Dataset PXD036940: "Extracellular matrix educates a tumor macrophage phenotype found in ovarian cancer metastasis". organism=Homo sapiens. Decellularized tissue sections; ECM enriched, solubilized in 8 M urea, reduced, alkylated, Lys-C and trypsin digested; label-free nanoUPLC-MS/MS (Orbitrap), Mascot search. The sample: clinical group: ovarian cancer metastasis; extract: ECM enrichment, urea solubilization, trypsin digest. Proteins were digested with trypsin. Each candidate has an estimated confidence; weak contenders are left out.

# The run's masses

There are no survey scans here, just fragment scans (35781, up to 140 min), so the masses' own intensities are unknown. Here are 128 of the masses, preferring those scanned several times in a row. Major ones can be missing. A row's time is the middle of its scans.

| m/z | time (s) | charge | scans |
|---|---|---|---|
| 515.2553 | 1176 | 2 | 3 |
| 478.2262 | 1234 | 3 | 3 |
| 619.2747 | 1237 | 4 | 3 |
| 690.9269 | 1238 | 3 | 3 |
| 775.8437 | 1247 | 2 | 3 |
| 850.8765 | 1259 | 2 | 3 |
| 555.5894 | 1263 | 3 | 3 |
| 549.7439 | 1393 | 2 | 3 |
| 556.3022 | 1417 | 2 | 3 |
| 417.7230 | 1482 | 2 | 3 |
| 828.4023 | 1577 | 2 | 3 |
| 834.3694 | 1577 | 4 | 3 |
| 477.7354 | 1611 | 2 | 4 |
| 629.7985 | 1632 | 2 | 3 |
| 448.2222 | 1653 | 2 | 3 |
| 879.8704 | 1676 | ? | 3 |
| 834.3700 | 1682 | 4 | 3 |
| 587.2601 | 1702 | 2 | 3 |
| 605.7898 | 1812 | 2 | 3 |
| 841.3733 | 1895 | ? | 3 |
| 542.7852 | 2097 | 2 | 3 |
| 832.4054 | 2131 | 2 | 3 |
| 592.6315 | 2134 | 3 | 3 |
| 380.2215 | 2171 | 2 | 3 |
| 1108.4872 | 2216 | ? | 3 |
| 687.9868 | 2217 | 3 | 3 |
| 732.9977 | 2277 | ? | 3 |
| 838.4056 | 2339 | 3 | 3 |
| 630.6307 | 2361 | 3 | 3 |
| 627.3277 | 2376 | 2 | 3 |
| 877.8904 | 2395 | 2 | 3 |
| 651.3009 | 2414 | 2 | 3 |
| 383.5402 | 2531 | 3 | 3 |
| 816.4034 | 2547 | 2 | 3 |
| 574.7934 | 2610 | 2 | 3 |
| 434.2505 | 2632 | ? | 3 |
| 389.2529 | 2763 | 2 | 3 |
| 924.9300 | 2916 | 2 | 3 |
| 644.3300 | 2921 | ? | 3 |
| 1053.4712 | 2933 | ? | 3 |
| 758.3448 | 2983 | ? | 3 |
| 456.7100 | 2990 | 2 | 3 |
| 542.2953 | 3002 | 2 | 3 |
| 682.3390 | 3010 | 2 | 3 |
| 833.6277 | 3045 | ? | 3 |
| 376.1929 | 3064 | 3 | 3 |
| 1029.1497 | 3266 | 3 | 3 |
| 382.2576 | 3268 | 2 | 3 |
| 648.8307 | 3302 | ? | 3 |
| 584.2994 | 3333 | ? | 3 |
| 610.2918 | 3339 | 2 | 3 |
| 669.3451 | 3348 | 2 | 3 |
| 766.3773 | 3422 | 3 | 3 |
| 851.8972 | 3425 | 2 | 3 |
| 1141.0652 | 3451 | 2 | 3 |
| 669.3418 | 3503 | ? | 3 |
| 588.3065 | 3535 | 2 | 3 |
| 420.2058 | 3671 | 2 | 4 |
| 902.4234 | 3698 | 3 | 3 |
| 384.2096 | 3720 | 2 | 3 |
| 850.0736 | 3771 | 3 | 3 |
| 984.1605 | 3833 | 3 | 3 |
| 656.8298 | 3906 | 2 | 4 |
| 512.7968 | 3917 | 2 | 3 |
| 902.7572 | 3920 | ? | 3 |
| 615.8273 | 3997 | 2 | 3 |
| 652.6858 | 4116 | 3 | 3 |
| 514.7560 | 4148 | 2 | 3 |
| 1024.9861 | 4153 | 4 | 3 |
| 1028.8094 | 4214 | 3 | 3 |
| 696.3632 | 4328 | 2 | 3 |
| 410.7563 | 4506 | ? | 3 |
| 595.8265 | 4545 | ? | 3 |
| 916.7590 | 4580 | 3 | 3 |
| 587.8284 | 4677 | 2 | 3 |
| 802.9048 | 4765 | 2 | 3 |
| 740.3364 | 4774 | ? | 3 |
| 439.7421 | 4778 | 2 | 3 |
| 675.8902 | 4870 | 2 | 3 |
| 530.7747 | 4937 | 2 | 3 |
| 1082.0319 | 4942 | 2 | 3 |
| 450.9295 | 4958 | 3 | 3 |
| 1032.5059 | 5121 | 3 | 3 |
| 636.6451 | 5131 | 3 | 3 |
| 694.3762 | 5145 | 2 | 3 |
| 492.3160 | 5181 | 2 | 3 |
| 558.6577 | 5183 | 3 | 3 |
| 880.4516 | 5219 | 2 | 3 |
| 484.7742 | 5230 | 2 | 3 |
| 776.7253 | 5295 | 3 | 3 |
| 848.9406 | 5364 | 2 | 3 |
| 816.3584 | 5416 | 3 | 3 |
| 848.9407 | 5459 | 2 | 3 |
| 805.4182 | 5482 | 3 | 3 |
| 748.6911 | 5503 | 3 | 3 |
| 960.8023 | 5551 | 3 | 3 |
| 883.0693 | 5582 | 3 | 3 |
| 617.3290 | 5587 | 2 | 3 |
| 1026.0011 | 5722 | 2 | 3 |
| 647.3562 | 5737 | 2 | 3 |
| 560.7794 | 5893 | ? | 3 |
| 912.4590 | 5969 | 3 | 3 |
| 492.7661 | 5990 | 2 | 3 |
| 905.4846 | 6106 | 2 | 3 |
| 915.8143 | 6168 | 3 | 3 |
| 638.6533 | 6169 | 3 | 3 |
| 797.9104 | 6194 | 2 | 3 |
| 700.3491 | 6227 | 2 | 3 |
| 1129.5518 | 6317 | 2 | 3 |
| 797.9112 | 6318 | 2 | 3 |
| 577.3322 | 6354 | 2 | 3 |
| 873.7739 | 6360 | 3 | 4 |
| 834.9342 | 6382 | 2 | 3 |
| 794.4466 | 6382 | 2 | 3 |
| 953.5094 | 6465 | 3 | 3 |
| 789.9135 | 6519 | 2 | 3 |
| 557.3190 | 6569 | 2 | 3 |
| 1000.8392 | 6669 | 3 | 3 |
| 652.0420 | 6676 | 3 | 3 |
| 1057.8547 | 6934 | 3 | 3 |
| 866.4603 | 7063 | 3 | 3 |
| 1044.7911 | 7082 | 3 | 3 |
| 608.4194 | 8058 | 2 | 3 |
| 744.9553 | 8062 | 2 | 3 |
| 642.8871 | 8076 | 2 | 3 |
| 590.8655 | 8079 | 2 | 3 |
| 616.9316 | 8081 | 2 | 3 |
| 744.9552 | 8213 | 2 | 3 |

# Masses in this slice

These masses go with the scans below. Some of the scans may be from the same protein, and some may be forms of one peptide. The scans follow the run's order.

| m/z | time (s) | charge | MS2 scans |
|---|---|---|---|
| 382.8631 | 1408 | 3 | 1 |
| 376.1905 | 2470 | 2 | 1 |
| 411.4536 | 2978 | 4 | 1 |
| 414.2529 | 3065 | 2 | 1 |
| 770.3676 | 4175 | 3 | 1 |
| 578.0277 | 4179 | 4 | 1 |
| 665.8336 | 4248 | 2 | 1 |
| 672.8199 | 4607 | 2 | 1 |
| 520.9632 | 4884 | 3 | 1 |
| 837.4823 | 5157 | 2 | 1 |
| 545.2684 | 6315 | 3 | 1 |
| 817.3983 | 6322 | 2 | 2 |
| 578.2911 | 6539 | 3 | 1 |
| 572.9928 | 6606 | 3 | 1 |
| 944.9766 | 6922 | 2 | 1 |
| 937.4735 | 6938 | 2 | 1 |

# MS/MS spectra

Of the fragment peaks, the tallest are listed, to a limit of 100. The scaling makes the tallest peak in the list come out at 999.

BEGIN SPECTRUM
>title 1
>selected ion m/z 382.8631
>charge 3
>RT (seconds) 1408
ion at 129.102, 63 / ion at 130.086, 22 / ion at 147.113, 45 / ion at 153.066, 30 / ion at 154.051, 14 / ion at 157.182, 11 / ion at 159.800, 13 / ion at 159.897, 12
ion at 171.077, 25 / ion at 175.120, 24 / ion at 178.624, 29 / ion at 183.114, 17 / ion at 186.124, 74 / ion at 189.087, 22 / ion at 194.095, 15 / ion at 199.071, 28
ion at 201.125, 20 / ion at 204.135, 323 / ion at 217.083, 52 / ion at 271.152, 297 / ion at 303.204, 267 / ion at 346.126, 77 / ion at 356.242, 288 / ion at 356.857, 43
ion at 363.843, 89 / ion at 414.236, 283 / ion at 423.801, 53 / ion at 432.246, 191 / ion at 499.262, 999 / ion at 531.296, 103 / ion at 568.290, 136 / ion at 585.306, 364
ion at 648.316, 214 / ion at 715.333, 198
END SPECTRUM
Top candidate: RNIDSEEVGK
Confidence: 99%
Alternative assignments: none in contention
Assigned peaks: 499.26 b4; 204.14 y2; 271.15 b2; 356.24 a3; 414.24 y4-H2O; 303.20 y3; 648.32 y6; 715.33 b6; 432.25 y4; 568.29 b5-H2O; 346.13 internal SEE; 186.12 y2-H2O; 129.10 y1-H2O; 217.08 internal SE; 147.11 y1; 199.07 internal SE-H2O; 130.09 y1-NH3; 189.09 internal SE-CO

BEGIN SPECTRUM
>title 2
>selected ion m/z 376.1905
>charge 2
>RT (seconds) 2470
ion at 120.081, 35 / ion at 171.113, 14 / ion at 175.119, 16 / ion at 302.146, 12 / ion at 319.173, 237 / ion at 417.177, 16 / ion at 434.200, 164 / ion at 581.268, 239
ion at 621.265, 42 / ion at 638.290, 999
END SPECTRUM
Top candidate: LGFDGSR
Confidence: 99%
Alternative assignments: none in contention
Assigned peaks: 638.29 y6; 581.27 y5; 319.17 y3; 434.20 y4; 621.27 y6-NH3; 120.08 imm(F); 175.12 y1; 417.18 y4-NH3; 171.11 b2; 302.15 y3-NH3

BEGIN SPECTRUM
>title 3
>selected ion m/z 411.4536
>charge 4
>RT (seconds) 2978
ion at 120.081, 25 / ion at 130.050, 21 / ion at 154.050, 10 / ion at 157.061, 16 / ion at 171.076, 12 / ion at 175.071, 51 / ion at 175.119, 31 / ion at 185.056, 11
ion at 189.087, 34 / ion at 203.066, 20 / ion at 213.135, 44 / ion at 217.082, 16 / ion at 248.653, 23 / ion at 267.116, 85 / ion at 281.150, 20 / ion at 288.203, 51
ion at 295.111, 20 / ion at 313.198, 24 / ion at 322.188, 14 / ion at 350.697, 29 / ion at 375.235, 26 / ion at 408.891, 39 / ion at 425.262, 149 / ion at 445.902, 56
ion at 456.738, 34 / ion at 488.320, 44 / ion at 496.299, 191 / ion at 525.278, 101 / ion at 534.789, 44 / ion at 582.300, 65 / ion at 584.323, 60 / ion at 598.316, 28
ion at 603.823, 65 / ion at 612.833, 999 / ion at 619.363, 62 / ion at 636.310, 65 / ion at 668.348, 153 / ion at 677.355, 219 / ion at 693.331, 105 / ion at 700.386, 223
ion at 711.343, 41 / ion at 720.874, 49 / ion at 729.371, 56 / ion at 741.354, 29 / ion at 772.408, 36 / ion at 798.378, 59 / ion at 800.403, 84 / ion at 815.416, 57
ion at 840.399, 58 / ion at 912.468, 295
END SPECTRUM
Top candidate: DSSEGVRPDGFAHIR
Confidence: 99%
Alternative assignments: none in contention
Assigned peaks: 612.83 y11(2+); 912.47 y8; 700.39 y6; 677.36 y12(2+); 496.30 y4; 668.35 y12-H2O(2+); 425.26 y3; 603.82 y11-H2O(2+); 584.32 y10(2+); 815.42 y7; 175.07 a2; 288.20 y2; 720.87 y13(2+); 534.79 y9(2+); 213.14 y3(2+); 408.89 y11(3+); 456.74 y8(2+); 189.09 internal SE-CO; 175.12 y1; 350.70 y6(2+); 120.08 imm(F); 313.20 internal GVR; 248.65 y4(2+); 203.07 b2; 217.08 internal SE; 322.19 y5(2+); 185.06 b2-H2O

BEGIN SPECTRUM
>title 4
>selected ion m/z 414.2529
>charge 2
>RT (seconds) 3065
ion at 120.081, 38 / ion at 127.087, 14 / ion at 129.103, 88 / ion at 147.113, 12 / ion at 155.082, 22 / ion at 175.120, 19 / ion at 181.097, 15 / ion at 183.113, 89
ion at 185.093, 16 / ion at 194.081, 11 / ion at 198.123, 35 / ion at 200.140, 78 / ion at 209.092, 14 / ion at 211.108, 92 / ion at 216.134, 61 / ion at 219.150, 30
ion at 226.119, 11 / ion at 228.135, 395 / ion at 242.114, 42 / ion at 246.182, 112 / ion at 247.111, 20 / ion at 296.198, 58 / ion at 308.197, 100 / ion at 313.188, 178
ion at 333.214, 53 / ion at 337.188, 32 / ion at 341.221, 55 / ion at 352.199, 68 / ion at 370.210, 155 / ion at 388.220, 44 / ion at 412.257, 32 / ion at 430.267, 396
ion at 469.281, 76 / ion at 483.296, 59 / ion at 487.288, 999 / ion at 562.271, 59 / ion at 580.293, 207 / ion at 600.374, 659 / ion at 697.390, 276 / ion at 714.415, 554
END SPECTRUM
Top candidate: LNIGPSKV
Confidence: 99%
Alternative assignments: none in contention
Assigned peaks: 487.29 y5; 600.37 y6; 714.42 y7; 430.27 y4; 228.14 b2; 697.39 y7-NH3; 313.19 internal PSK; 370.21 internal GPSK; 246.18 y2; 211.11 b2-NH3; 200.14 a2; 469.28 y5-H2O; 216.13 internal SK; 341.22 b3; 333.21 y3; 242.11 internal GPS; 198.12 internal SK-H2O; 412.26 y4-H2O; 155.08 internal GP; 185.09 internal PS; 127.09 internal GP-CO

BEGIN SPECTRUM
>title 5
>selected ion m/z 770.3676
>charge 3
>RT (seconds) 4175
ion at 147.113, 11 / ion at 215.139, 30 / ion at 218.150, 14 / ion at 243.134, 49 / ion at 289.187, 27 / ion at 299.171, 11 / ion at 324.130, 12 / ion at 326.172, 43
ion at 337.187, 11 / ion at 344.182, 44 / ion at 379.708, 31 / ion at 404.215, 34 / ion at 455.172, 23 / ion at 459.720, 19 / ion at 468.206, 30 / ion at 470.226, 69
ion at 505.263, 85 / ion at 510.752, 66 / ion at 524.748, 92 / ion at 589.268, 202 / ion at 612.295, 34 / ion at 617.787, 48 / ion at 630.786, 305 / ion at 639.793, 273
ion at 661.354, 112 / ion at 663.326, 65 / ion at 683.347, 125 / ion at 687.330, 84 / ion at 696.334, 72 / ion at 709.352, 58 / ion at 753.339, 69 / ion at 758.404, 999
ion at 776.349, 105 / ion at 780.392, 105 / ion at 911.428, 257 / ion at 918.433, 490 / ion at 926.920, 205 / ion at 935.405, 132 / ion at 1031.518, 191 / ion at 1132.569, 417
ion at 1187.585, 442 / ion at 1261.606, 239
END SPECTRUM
Top candidate: LETLHDAMHETLC(cam)PGVTDAAK
Confidence: 99%
Alternative assignments: none in contention
Assigned peaks: 758.40 y8; 918.43 y9; 1132.57 y11; 630.79 b11-H2O(2+); 639.79 b11(2+); 911.43 b8; 1261.61 y12; 926.92 y17(2+); 589.27 b10(2+); 1031.52 y10; 661.35 y7; 776.35 b13(2+); 780.39 b7; 524.75 b9(2+); 505.26 y5; 687.33 b12-H2O(2+); 696.33 b12(2+); 470.23 internal PGVTD; 709.35 b6; 243.13 b2; 344.18 b3; 326.17 b3-H2O; 404.22 y4; 379.71 y8(2+); 215.14 a2; 289.19 y3; 455.17 internal HDAM; 459.72 y9(2+); 218.15 y2; 324.13 internal HDA; 147.11 y1

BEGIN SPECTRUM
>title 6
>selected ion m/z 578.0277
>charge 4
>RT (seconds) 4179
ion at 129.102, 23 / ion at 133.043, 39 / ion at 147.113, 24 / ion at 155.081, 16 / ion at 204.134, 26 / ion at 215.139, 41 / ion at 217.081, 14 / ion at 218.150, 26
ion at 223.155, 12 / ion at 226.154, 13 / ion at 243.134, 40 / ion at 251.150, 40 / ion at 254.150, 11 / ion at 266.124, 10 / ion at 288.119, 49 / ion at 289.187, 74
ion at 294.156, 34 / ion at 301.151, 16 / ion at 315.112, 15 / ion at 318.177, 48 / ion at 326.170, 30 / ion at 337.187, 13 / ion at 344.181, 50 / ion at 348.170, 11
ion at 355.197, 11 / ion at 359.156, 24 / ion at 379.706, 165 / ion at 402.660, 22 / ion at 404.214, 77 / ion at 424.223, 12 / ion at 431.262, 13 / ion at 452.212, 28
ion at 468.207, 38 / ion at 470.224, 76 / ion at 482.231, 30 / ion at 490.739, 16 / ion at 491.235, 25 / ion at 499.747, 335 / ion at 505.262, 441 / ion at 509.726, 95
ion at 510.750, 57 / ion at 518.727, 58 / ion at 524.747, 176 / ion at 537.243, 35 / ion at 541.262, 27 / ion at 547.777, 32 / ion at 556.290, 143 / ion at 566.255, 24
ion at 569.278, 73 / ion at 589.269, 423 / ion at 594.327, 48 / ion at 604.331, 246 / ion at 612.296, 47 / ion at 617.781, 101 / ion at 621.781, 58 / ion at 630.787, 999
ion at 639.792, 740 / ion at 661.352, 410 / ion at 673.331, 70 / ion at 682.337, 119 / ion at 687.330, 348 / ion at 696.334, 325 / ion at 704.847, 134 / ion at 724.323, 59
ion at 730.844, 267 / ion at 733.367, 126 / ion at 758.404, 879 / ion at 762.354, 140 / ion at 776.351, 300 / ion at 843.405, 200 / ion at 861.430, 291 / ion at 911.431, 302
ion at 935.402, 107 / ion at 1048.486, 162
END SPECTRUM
Same neutral mass as scan 5, at another charge and at about the same time. Recurring here: scan 5's y1, y2, y3, y4, y5, y7, y8 and y8(2+).
Top candidate: LETLHDAMHETLC(cam)PGVTDAAK
Confidence: 99%
Alternative assignments: none in contention
Assigned peaks: 630.79 b11-H2O(2+); 758.40 y8; 639.79 b11(2+); 505.26 y5; 589.27 b10(2+); 661.35 y7; 687.33 b12-H2O(2+); 696.33 b12(2+); 911.43 b8; 776.35 b13(2+); 604.33 y6; 524.75 b9(2+); 379.71 y8(2+); 1048.49 b9; 404.21 y4; 470.22 internal PGVTD; 289.19 y3; 344.18 b3; 288.12 internal TDA; 594.33 b5; 215.14 a2; 251.15 internal LH; 243.13 b2; 133.04 imm(C(cam)); 294.16 y6-NH3(2+); 326.17 b3-H2O; 541.26 internal PGVTDA; 218.15 y2; 359.16 internal TDAA; 147.11 y1; 129.10 y1-H2O; 155.08 internal PG; 315.11 internal C(cam)PG; 217.08 internal TD; 223.16 internal LH-CO; 254.15 internal PGV; 355.20 internal PGVT

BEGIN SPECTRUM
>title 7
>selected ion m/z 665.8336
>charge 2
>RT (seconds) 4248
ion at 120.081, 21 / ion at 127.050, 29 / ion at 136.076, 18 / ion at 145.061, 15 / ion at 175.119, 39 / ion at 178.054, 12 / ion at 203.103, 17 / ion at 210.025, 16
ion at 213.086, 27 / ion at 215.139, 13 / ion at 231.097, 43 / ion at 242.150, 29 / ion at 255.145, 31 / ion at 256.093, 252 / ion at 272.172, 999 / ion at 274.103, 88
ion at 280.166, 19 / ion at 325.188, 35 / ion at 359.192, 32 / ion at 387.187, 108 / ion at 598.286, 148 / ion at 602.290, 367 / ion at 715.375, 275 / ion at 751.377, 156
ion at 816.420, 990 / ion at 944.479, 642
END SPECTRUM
Top candidate: (carb)-TELQTITNDPR
Confidence: 90%
Alternative assignments: none in contention
Assigned peaks: 272.17 y2; 816.42 y7; 944.48 b8; 602.29 y5; 715.38 y6; 256.09 b2-H2O; 598.29 b5-H2O; 387.19 b3; 274.10 b2; 175.12 y1; 359.19 a3; 255.15 y2-NH3; 242.15 internal LQ; 213.09 internal DP; 145.06 b1; 215.14 internal TI

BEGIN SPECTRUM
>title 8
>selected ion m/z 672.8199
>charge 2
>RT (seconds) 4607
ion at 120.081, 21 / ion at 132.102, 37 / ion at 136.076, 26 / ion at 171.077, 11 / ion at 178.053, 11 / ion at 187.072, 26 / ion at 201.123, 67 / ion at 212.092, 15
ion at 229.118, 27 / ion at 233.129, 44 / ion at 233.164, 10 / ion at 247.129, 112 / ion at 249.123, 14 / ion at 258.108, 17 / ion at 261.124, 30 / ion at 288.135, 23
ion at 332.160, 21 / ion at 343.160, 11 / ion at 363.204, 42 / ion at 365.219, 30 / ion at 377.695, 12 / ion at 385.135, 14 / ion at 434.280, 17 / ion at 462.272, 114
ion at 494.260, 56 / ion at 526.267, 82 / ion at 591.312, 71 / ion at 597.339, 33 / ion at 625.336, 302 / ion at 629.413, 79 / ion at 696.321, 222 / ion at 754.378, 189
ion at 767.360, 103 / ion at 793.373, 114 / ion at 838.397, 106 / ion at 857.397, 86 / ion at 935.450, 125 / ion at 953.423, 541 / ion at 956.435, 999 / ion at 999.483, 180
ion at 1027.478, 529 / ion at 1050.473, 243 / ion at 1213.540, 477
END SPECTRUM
Top candidate: YPPPAVESDAADI
Confidence: 95%
Alternative assignments: none in contention
Assigned peaks: 956.44 b9; 1027.48 b10; 1213.54 b12; 625.34 b6; 754.38 b7; 999.48 a10; 462.27 internal PPPAV; 247.13 y2; 526.27 b5; 591.31 internal PPPAVE; 494.26 internal PPAVE; 233.13 a2; 363.20 internal PPPA; 132.10 y1; 597.34 a6; 365.22 internal PPAV; 261.12 b2; 229.12 y2-H2O; 136.08 imm(Y); 187.07 internal DA; 258.11 internal DAA

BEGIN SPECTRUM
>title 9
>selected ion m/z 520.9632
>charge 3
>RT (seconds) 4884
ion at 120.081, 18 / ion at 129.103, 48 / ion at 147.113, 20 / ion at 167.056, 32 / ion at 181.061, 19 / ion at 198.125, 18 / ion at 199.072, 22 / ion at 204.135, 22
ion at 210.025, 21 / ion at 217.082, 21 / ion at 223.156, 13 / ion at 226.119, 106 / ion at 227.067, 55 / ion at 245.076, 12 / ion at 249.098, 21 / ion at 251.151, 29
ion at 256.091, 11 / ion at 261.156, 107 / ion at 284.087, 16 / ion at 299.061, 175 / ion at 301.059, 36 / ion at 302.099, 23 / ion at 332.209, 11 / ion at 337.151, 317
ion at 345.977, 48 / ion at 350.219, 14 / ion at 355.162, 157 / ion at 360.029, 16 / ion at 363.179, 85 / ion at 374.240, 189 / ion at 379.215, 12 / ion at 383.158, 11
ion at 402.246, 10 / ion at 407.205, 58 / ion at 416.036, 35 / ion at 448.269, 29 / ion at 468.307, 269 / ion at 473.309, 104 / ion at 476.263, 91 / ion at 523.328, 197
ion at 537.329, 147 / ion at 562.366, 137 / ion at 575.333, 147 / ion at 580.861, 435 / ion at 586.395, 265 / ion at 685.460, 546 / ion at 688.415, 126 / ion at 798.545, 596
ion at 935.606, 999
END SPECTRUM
Top candidate: EDGVPQHLVLVLGGK
Confidence: 99%
Alternative assignments: none in contention
Assigned peaks: 935.61 y9; 798.55 y8; 685.46 y7; 580.86 y11(2+); 468.31 y9(2+); 586.40 y6; 374.24 y4; 575.33 internal PQHLV; 688.42 internal PQHLVL; 261.16 y3; 226.12 internal PQ; 473.31 y5; 476.26 internal PQHL; 363.18 internal PQH; 227.07 b2-H2O; 129.10 y1-H2O; 251.15 internal HL; 302.10 b3; 204.14 y2; 217.08 a2; 147.11 y1; 198.13 internal PQ-CO; 284.09 b3-H2O; 350.22 internal HLV; 223.16 internal HL-CO; 245.08 b2; 383.16 b4-H2O

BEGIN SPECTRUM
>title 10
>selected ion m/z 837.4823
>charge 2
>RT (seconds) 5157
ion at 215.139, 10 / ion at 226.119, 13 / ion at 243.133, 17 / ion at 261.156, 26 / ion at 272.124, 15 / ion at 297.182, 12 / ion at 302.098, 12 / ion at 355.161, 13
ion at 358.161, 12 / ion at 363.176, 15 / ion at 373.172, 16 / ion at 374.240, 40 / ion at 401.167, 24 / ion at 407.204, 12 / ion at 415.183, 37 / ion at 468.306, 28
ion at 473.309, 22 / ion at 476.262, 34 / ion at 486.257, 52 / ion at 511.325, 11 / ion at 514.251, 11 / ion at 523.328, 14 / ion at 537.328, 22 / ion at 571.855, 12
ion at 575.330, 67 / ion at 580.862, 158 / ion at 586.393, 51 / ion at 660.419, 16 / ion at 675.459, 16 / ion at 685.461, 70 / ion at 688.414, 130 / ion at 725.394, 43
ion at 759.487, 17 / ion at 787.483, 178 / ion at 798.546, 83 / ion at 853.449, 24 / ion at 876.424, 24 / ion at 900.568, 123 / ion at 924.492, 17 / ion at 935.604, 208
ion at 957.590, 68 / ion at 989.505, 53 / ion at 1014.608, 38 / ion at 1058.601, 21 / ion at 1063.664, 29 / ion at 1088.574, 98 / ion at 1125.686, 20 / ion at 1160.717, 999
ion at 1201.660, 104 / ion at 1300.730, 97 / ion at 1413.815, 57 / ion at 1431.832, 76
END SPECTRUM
Compared with scan 9, this peptide measures about 113.08 Da heavier. Shared peaks include that scan's y4, y5, y6, y7, y8, y9, y9(2+) and y11(2+). Moved by the same mass: scan 9's b2 to 358.16 (b3 here), b3 to 415.18 (b4 here).
Top candidate: IEDGVPQHLVLVLGGK
Confidence: 99%
Alternative assignments: none in contention
Assigned peaks: 1160.72 y11; 935.60 y9; 580.86 y11(2+); 688.41 internal PQHLVL; 1201.66 b11; 1088.57 b10; 1300.73 b12; 798.55 y8; 1431.83 y14; 685.46 y7; 575.33 internal PQHLV; 1413.82 b13; 989.51 b9; 486.26 b9-H2O(2+); 586.39 y6; 374.24 y4; 415.18 b4; 476.26 internal PQHL; 1063.66 y10; 468.31 y9(2+); 261.16 y3; 876.42 b8; 401.17 internal EDGV; 473.31 y5; 243.13 b2; 272.12 internal DGV; 363.18 internal PQH; 226.12 internal PQ; 302.10 internal EDG; 358.16 b3; 514.25 b5; 215.14 a2

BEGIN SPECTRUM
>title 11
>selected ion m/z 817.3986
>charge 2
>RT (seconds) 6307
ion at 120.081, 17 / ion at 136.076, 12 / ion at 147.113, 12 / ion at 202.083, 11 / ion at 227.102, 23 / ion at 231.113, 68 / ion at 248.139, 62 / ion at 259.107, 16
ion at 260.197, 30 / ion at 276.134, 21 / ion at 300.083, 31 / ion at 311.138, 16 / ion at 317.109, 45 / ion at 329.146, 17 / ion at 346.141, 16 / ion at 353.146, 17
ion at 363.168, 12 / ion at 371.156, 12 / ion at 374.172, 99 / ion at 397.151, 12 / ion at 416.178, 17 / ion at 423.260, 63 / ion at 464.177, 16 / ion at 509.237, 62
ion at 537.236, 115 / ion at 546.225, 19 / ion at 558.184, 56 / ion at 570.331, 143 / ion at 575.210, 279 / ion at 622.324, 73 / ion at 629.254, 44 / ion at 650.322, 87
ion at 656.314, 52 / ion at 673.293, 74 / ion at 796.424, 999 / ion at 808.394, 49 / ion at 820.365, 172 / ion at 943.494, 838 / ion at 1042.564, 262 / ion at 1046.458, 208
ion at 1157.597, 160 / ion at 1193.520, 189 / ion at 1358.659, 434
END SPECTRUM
Top candidate: QFSNDVFPEFYLK
Confidence: 99%
Alternative assignments: none in contention
Assigned peaks: 796.42 y6; 943.49 y7; 1358.66 y11; 575.21 b5-NH3; 1042.56 y8; 1046.46 b9-H2O; 1193.52 b10-H2O; 820.37 b7-H2O; 1157.60 y9; 570.33 y4; 537.24 internal PEFY; 374.17 internal FPE; 650.32 internal PEFYL; 673.29 b6-H2O; 423.26 y3; 248.14 a2; 808.39 precursor-H2O(2+); 317.11 internal SND; 260.20 y2; 227.10 internal PE; 276.13 b2; 416.18 internal SNDV; 120.08 imm(F); 329.15 internal NDV; 311.14 internal FY; 346.14 b3-NH3; 464.18 internal FSND; 259.11 b2-NH3; 363.17 b3; 136.08 imm(Y); 147.11 y1; 202.08 internal SN

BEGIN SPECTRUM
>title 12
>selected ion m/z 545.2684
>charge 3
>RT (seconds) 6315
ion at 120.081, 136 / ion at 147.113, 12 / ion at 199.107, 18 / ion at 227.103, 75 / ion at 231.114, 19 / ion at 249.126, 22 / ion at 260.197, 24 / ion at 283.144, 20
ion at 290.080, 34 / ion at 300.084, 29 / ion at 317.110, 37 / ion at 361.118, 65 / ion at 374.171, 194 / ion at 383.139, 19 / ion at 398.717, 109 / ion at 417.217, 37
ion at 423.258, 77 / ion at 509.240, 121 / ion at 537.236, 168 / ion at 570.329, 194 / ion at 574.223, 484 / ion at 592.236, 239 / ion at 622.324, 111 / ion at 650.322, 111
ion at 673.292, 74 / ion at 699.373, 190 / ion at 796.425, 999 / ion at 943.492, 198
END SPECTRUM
Same neutral mass as scan 11, at another charge and at about the same time. Shared peaks include scan 11's y1, y2, y3, y4, y6 and y7.
Top candidate: QFSNDVFPEFYLK
Confidence: 99%
Alternative assignments: none in contention
Assigned peaks: 796.43 y6; 574.22 b5-H2O; 592.24 b5; 943.49 y7; 374.17 internal FPE; 570.33 y4; 699.37 y5; 537.24 internal PEFY; 120.08 imm(F); 650.32 internal PEFYL; 398.72 y6(2+); 423.26 y3; 227.10 internal PE; 673.29 b6-H2O; 317.11 internal SND; 260.20 y2; 199.11 internal PE-CO; 147.11 y1

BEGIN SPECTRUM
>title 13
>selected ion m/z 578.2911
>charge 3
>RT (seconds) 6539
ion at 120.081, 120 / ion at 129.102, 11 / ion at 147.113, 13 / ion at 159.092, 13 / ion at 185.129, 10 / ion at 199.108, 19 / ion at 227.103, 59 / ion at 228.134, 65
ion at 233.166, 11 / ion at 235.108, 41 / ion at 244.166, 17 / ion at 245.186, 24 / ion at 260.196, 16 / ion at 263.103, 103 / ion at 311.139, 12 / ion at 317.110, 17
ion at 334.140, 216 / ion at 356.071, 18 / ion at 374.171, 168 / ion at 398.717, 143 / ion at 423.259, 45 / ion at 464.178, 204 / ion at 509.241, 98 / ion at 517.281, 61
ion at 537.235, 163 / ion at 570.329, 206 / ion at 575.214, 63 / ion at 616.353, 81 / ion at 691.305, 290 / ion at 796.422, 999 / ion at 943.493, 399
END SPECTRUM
Compared with scan 12, this peptide measures about 99.07 Da heavier. The peaks in common include that scan's y1, y2, y3, y4, y6, y6(2+) and y7. Shifted by that mass: that scan's b5 to 691.31 (b6 here).
Top candidate: VQFSNDVFPEFYLK
Confidence: 99%
Alternative assignments: none in contention
Assigned peaks: 796.42 y6; 943.49 y7; 691.31 b6; 570.33 y4; 464.18 internal FSND; 374.17 internal FPE; 537.24 internal PEFY; 398.72 y6(2+); 120.08 imm(F); 228.13 b2; 227.10 internal PE; 423.26 y3; 235.11 internal FS; 199.11 internal PE-CO; 317.11 internal SND; 260.20 y2; 147.11 y1; 311.14 internal FY; 129.10 y1-H2O

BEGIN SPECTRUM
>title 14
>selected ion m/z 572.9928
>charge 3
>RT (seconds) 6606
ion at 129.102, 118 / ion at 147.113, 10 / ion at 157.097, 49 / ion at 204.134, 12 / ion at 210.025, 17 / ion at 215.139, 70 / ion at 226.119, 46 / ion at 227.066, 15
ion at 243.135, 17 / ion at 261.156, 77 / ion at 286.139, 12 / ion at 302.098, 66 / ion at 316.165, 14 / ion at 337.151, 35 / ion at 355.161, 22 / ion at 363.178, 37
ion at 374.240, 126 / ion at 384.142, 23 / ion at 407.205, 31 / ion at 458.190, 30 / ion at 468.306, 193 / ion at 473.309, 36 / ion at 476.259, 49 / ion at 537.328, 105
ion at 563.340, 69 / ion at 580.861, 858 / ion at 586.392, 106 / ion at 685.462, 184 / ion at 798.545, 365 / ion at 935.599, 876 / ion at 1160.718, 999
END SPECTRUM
Against scan 10, the neutral mass is about 43.01 Da heavier. The peaks in common include scan 10's y5, y6, y7, y8, y9, y9(2+), y11 and y11(2+). Moved by the same mass: that scan's b2 to 286.14, b4 to 458.19.
Top candidate: (carb)-IEDGVPQHLVLVLGGK
Confidence: 85%
Alternative assignments: anything else - 15%
Assigned peaks: 1160.72 y11; 935.60 y9; 580.86 y11(2+); 798.55 y8; 468.31 y9(2+); 685.46 y7; 374.24 y4; 129.10 a1; 586.39 y6; 261.16 y3; 302.10 internal EDG; 157.10 b1; 476.26 internal PQHL; 226.12 internal PQ; 363.18 internal PQH; 473.31 y5; 458.19 b4; 204.13 y2; 286.14 b2; 147.11 y1

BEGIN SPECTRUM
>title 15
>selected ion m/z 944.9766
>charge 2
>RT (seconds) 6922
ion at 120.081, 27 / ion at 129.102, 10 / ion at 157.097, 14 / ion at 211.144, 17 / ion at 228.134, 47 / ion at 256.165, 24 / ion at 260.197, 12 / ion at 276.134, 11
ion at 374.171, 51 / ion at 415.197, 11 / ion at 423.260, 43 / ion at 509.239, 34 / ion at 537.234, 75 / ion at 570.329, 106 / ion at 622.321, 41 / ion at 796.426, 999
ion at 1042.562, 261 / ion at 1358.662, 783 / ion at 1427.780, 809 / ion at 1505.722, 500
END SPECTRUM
Relative to scan 13, the neutral mass is about 156.09 Da heavier. Shared peaks include that scan's y2, y3, y4 and y6.
Top candidate: GVVQFSNDVFPEFYLK
Confidence: 99%
Alternative assignments: none in contention
Assigned peaks: 796.43 y6; 1358.66 y11; 1505.72 y12; 1042.56 y8; 570.33 y4; 537.23 internal PEFY; 374.17 internal FPE; 228.13 internal VQ; 423.26 y3; 120.08 imm(F); 256.17 b3; 157.10 b2; 260.20 y2; 276.13 internal QF; 129.10 a2

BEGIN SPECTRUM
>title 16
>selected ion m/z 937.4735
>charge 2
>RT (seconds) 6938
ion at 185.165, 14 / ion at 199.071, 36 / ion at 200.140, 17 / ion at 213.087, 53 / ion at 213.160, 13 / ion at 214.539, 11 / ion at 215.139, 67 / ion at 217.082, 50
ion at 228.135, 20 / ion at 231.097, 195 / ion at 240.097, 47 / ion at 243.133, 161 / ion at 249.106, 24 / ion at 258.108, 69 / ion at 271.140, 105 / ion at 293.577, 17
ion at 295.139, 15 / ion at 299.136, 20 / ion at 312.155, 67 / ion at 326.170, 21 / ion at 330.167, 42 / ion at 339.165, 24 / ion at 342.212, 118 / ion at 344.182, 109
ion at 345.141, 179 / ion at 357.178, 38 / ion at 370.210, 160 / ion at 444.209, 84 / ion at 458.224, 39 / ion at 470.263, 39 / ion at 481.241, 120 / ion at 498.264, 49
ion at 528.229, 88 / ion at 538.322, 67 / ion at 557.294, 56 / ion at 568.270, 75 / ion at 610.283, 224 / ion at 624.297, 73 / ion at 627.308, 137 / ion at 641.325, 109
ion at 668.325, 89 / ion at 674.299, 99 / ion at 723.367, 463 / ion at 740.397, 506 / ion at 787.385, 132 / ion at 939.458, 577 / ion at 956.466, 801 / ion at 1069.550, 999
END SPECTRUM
Top candidate: VGNVQELSELSEQVLET
Confidence: 99%
Alternative assignments: none in contention
Assigned peaks: 1069.55 b10; 956.47 b9; 939.46 b9-NH3; 740.40 b7; 723.37 b7-NH3; 610.28 b6-NH3; 231.10 y2-H2O; 345.14 internal SEQ; 243.13 internal EL; 370.21 b4; 627.31 b6; 787.39 y7-H2O; 481.24 b5-NH3; 342.21 a4; 344.18 y3-H2O; 271.14 b3; 444.21 internal SEQV; 258.11 internal QE; 312.16 internal ELS-H2O; 215.14 internal EL-CO; 217.08 internal SE; 498.26 b5; 240.10 internal QE-H2O; 330.17 internal ELS; 470.26 internal VQEL; 458.22 internal QELS; 357.18 internal VQE; 199.07 internal SE-H2O; 249.11 y2; 339.17 internal VQE-H2O; 228.14 internal VQ; 200.14 internal VQ-CO; 185.17 internal VL-CO; 213.16 internal VL

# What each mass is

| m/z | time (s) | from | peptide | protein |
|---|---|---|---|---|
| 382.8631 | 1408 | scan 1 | RNIDSEEVGK | COL6A3 |
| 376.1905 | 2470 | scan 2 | LGFDGSR | COL6A3 |
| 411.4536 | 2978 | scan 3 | DSSEGVRPDGFAHIR | COL6A3 |
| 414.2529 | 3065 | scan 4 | LNIGPSKV | COL6A3 |
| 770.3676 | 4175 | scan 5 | LETLHDAMHETLC(cam)PGVTDAAK | COL6A3 |
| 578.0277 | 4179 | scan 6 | LETLHDAMHETLC(cam)PGVTDAAK | COL6A3 |
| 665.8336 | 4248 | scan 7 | (carb)-TELQTITNDPR | COL6A3 |
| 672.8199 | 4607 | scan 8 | YPPPAVESDAADI | COL6A3 |
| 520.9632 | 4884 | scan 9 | EDGVPQHLVLVLGGK | COL6A3 |
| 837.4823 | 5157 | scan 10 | IEDGVPQHLVLVLGGK | COL6A3 |
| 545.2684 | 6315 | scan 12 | QFSNDVFPEFYLK | COL6A3 |
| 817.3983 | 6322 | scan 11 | QFSNDVFPEFYLK | COL6A3 |
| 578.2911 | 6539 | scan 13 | VQFSNDVFPEFYLK | COL6A3 |
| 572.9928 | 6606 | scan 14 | (carb)-IEDGVPQHLVLVLGGK | COL6A3 |
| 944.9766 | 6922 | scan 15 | GVVQFSNDVFPEFYLK | COL6A3 |
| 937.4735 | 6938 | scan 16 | VGNVQELSELSEQVLET | COL6A3 |

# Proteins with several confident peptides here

- Scans 1, 2, 3, 4, 5, 6, 7, 8, 9, 10, 11, 12, 13, 14, 15 and 16: 13 peptides of Collagen alpha-3(VI) chain (COL6A3, P12111). These scans cover residues 1425-1437, 1442-1456, 1466-1473, 1476-1491, 1536-1551, 1581-1591, 1779-1788, 1799-1833 and 1841-1847 of its 3177 residues.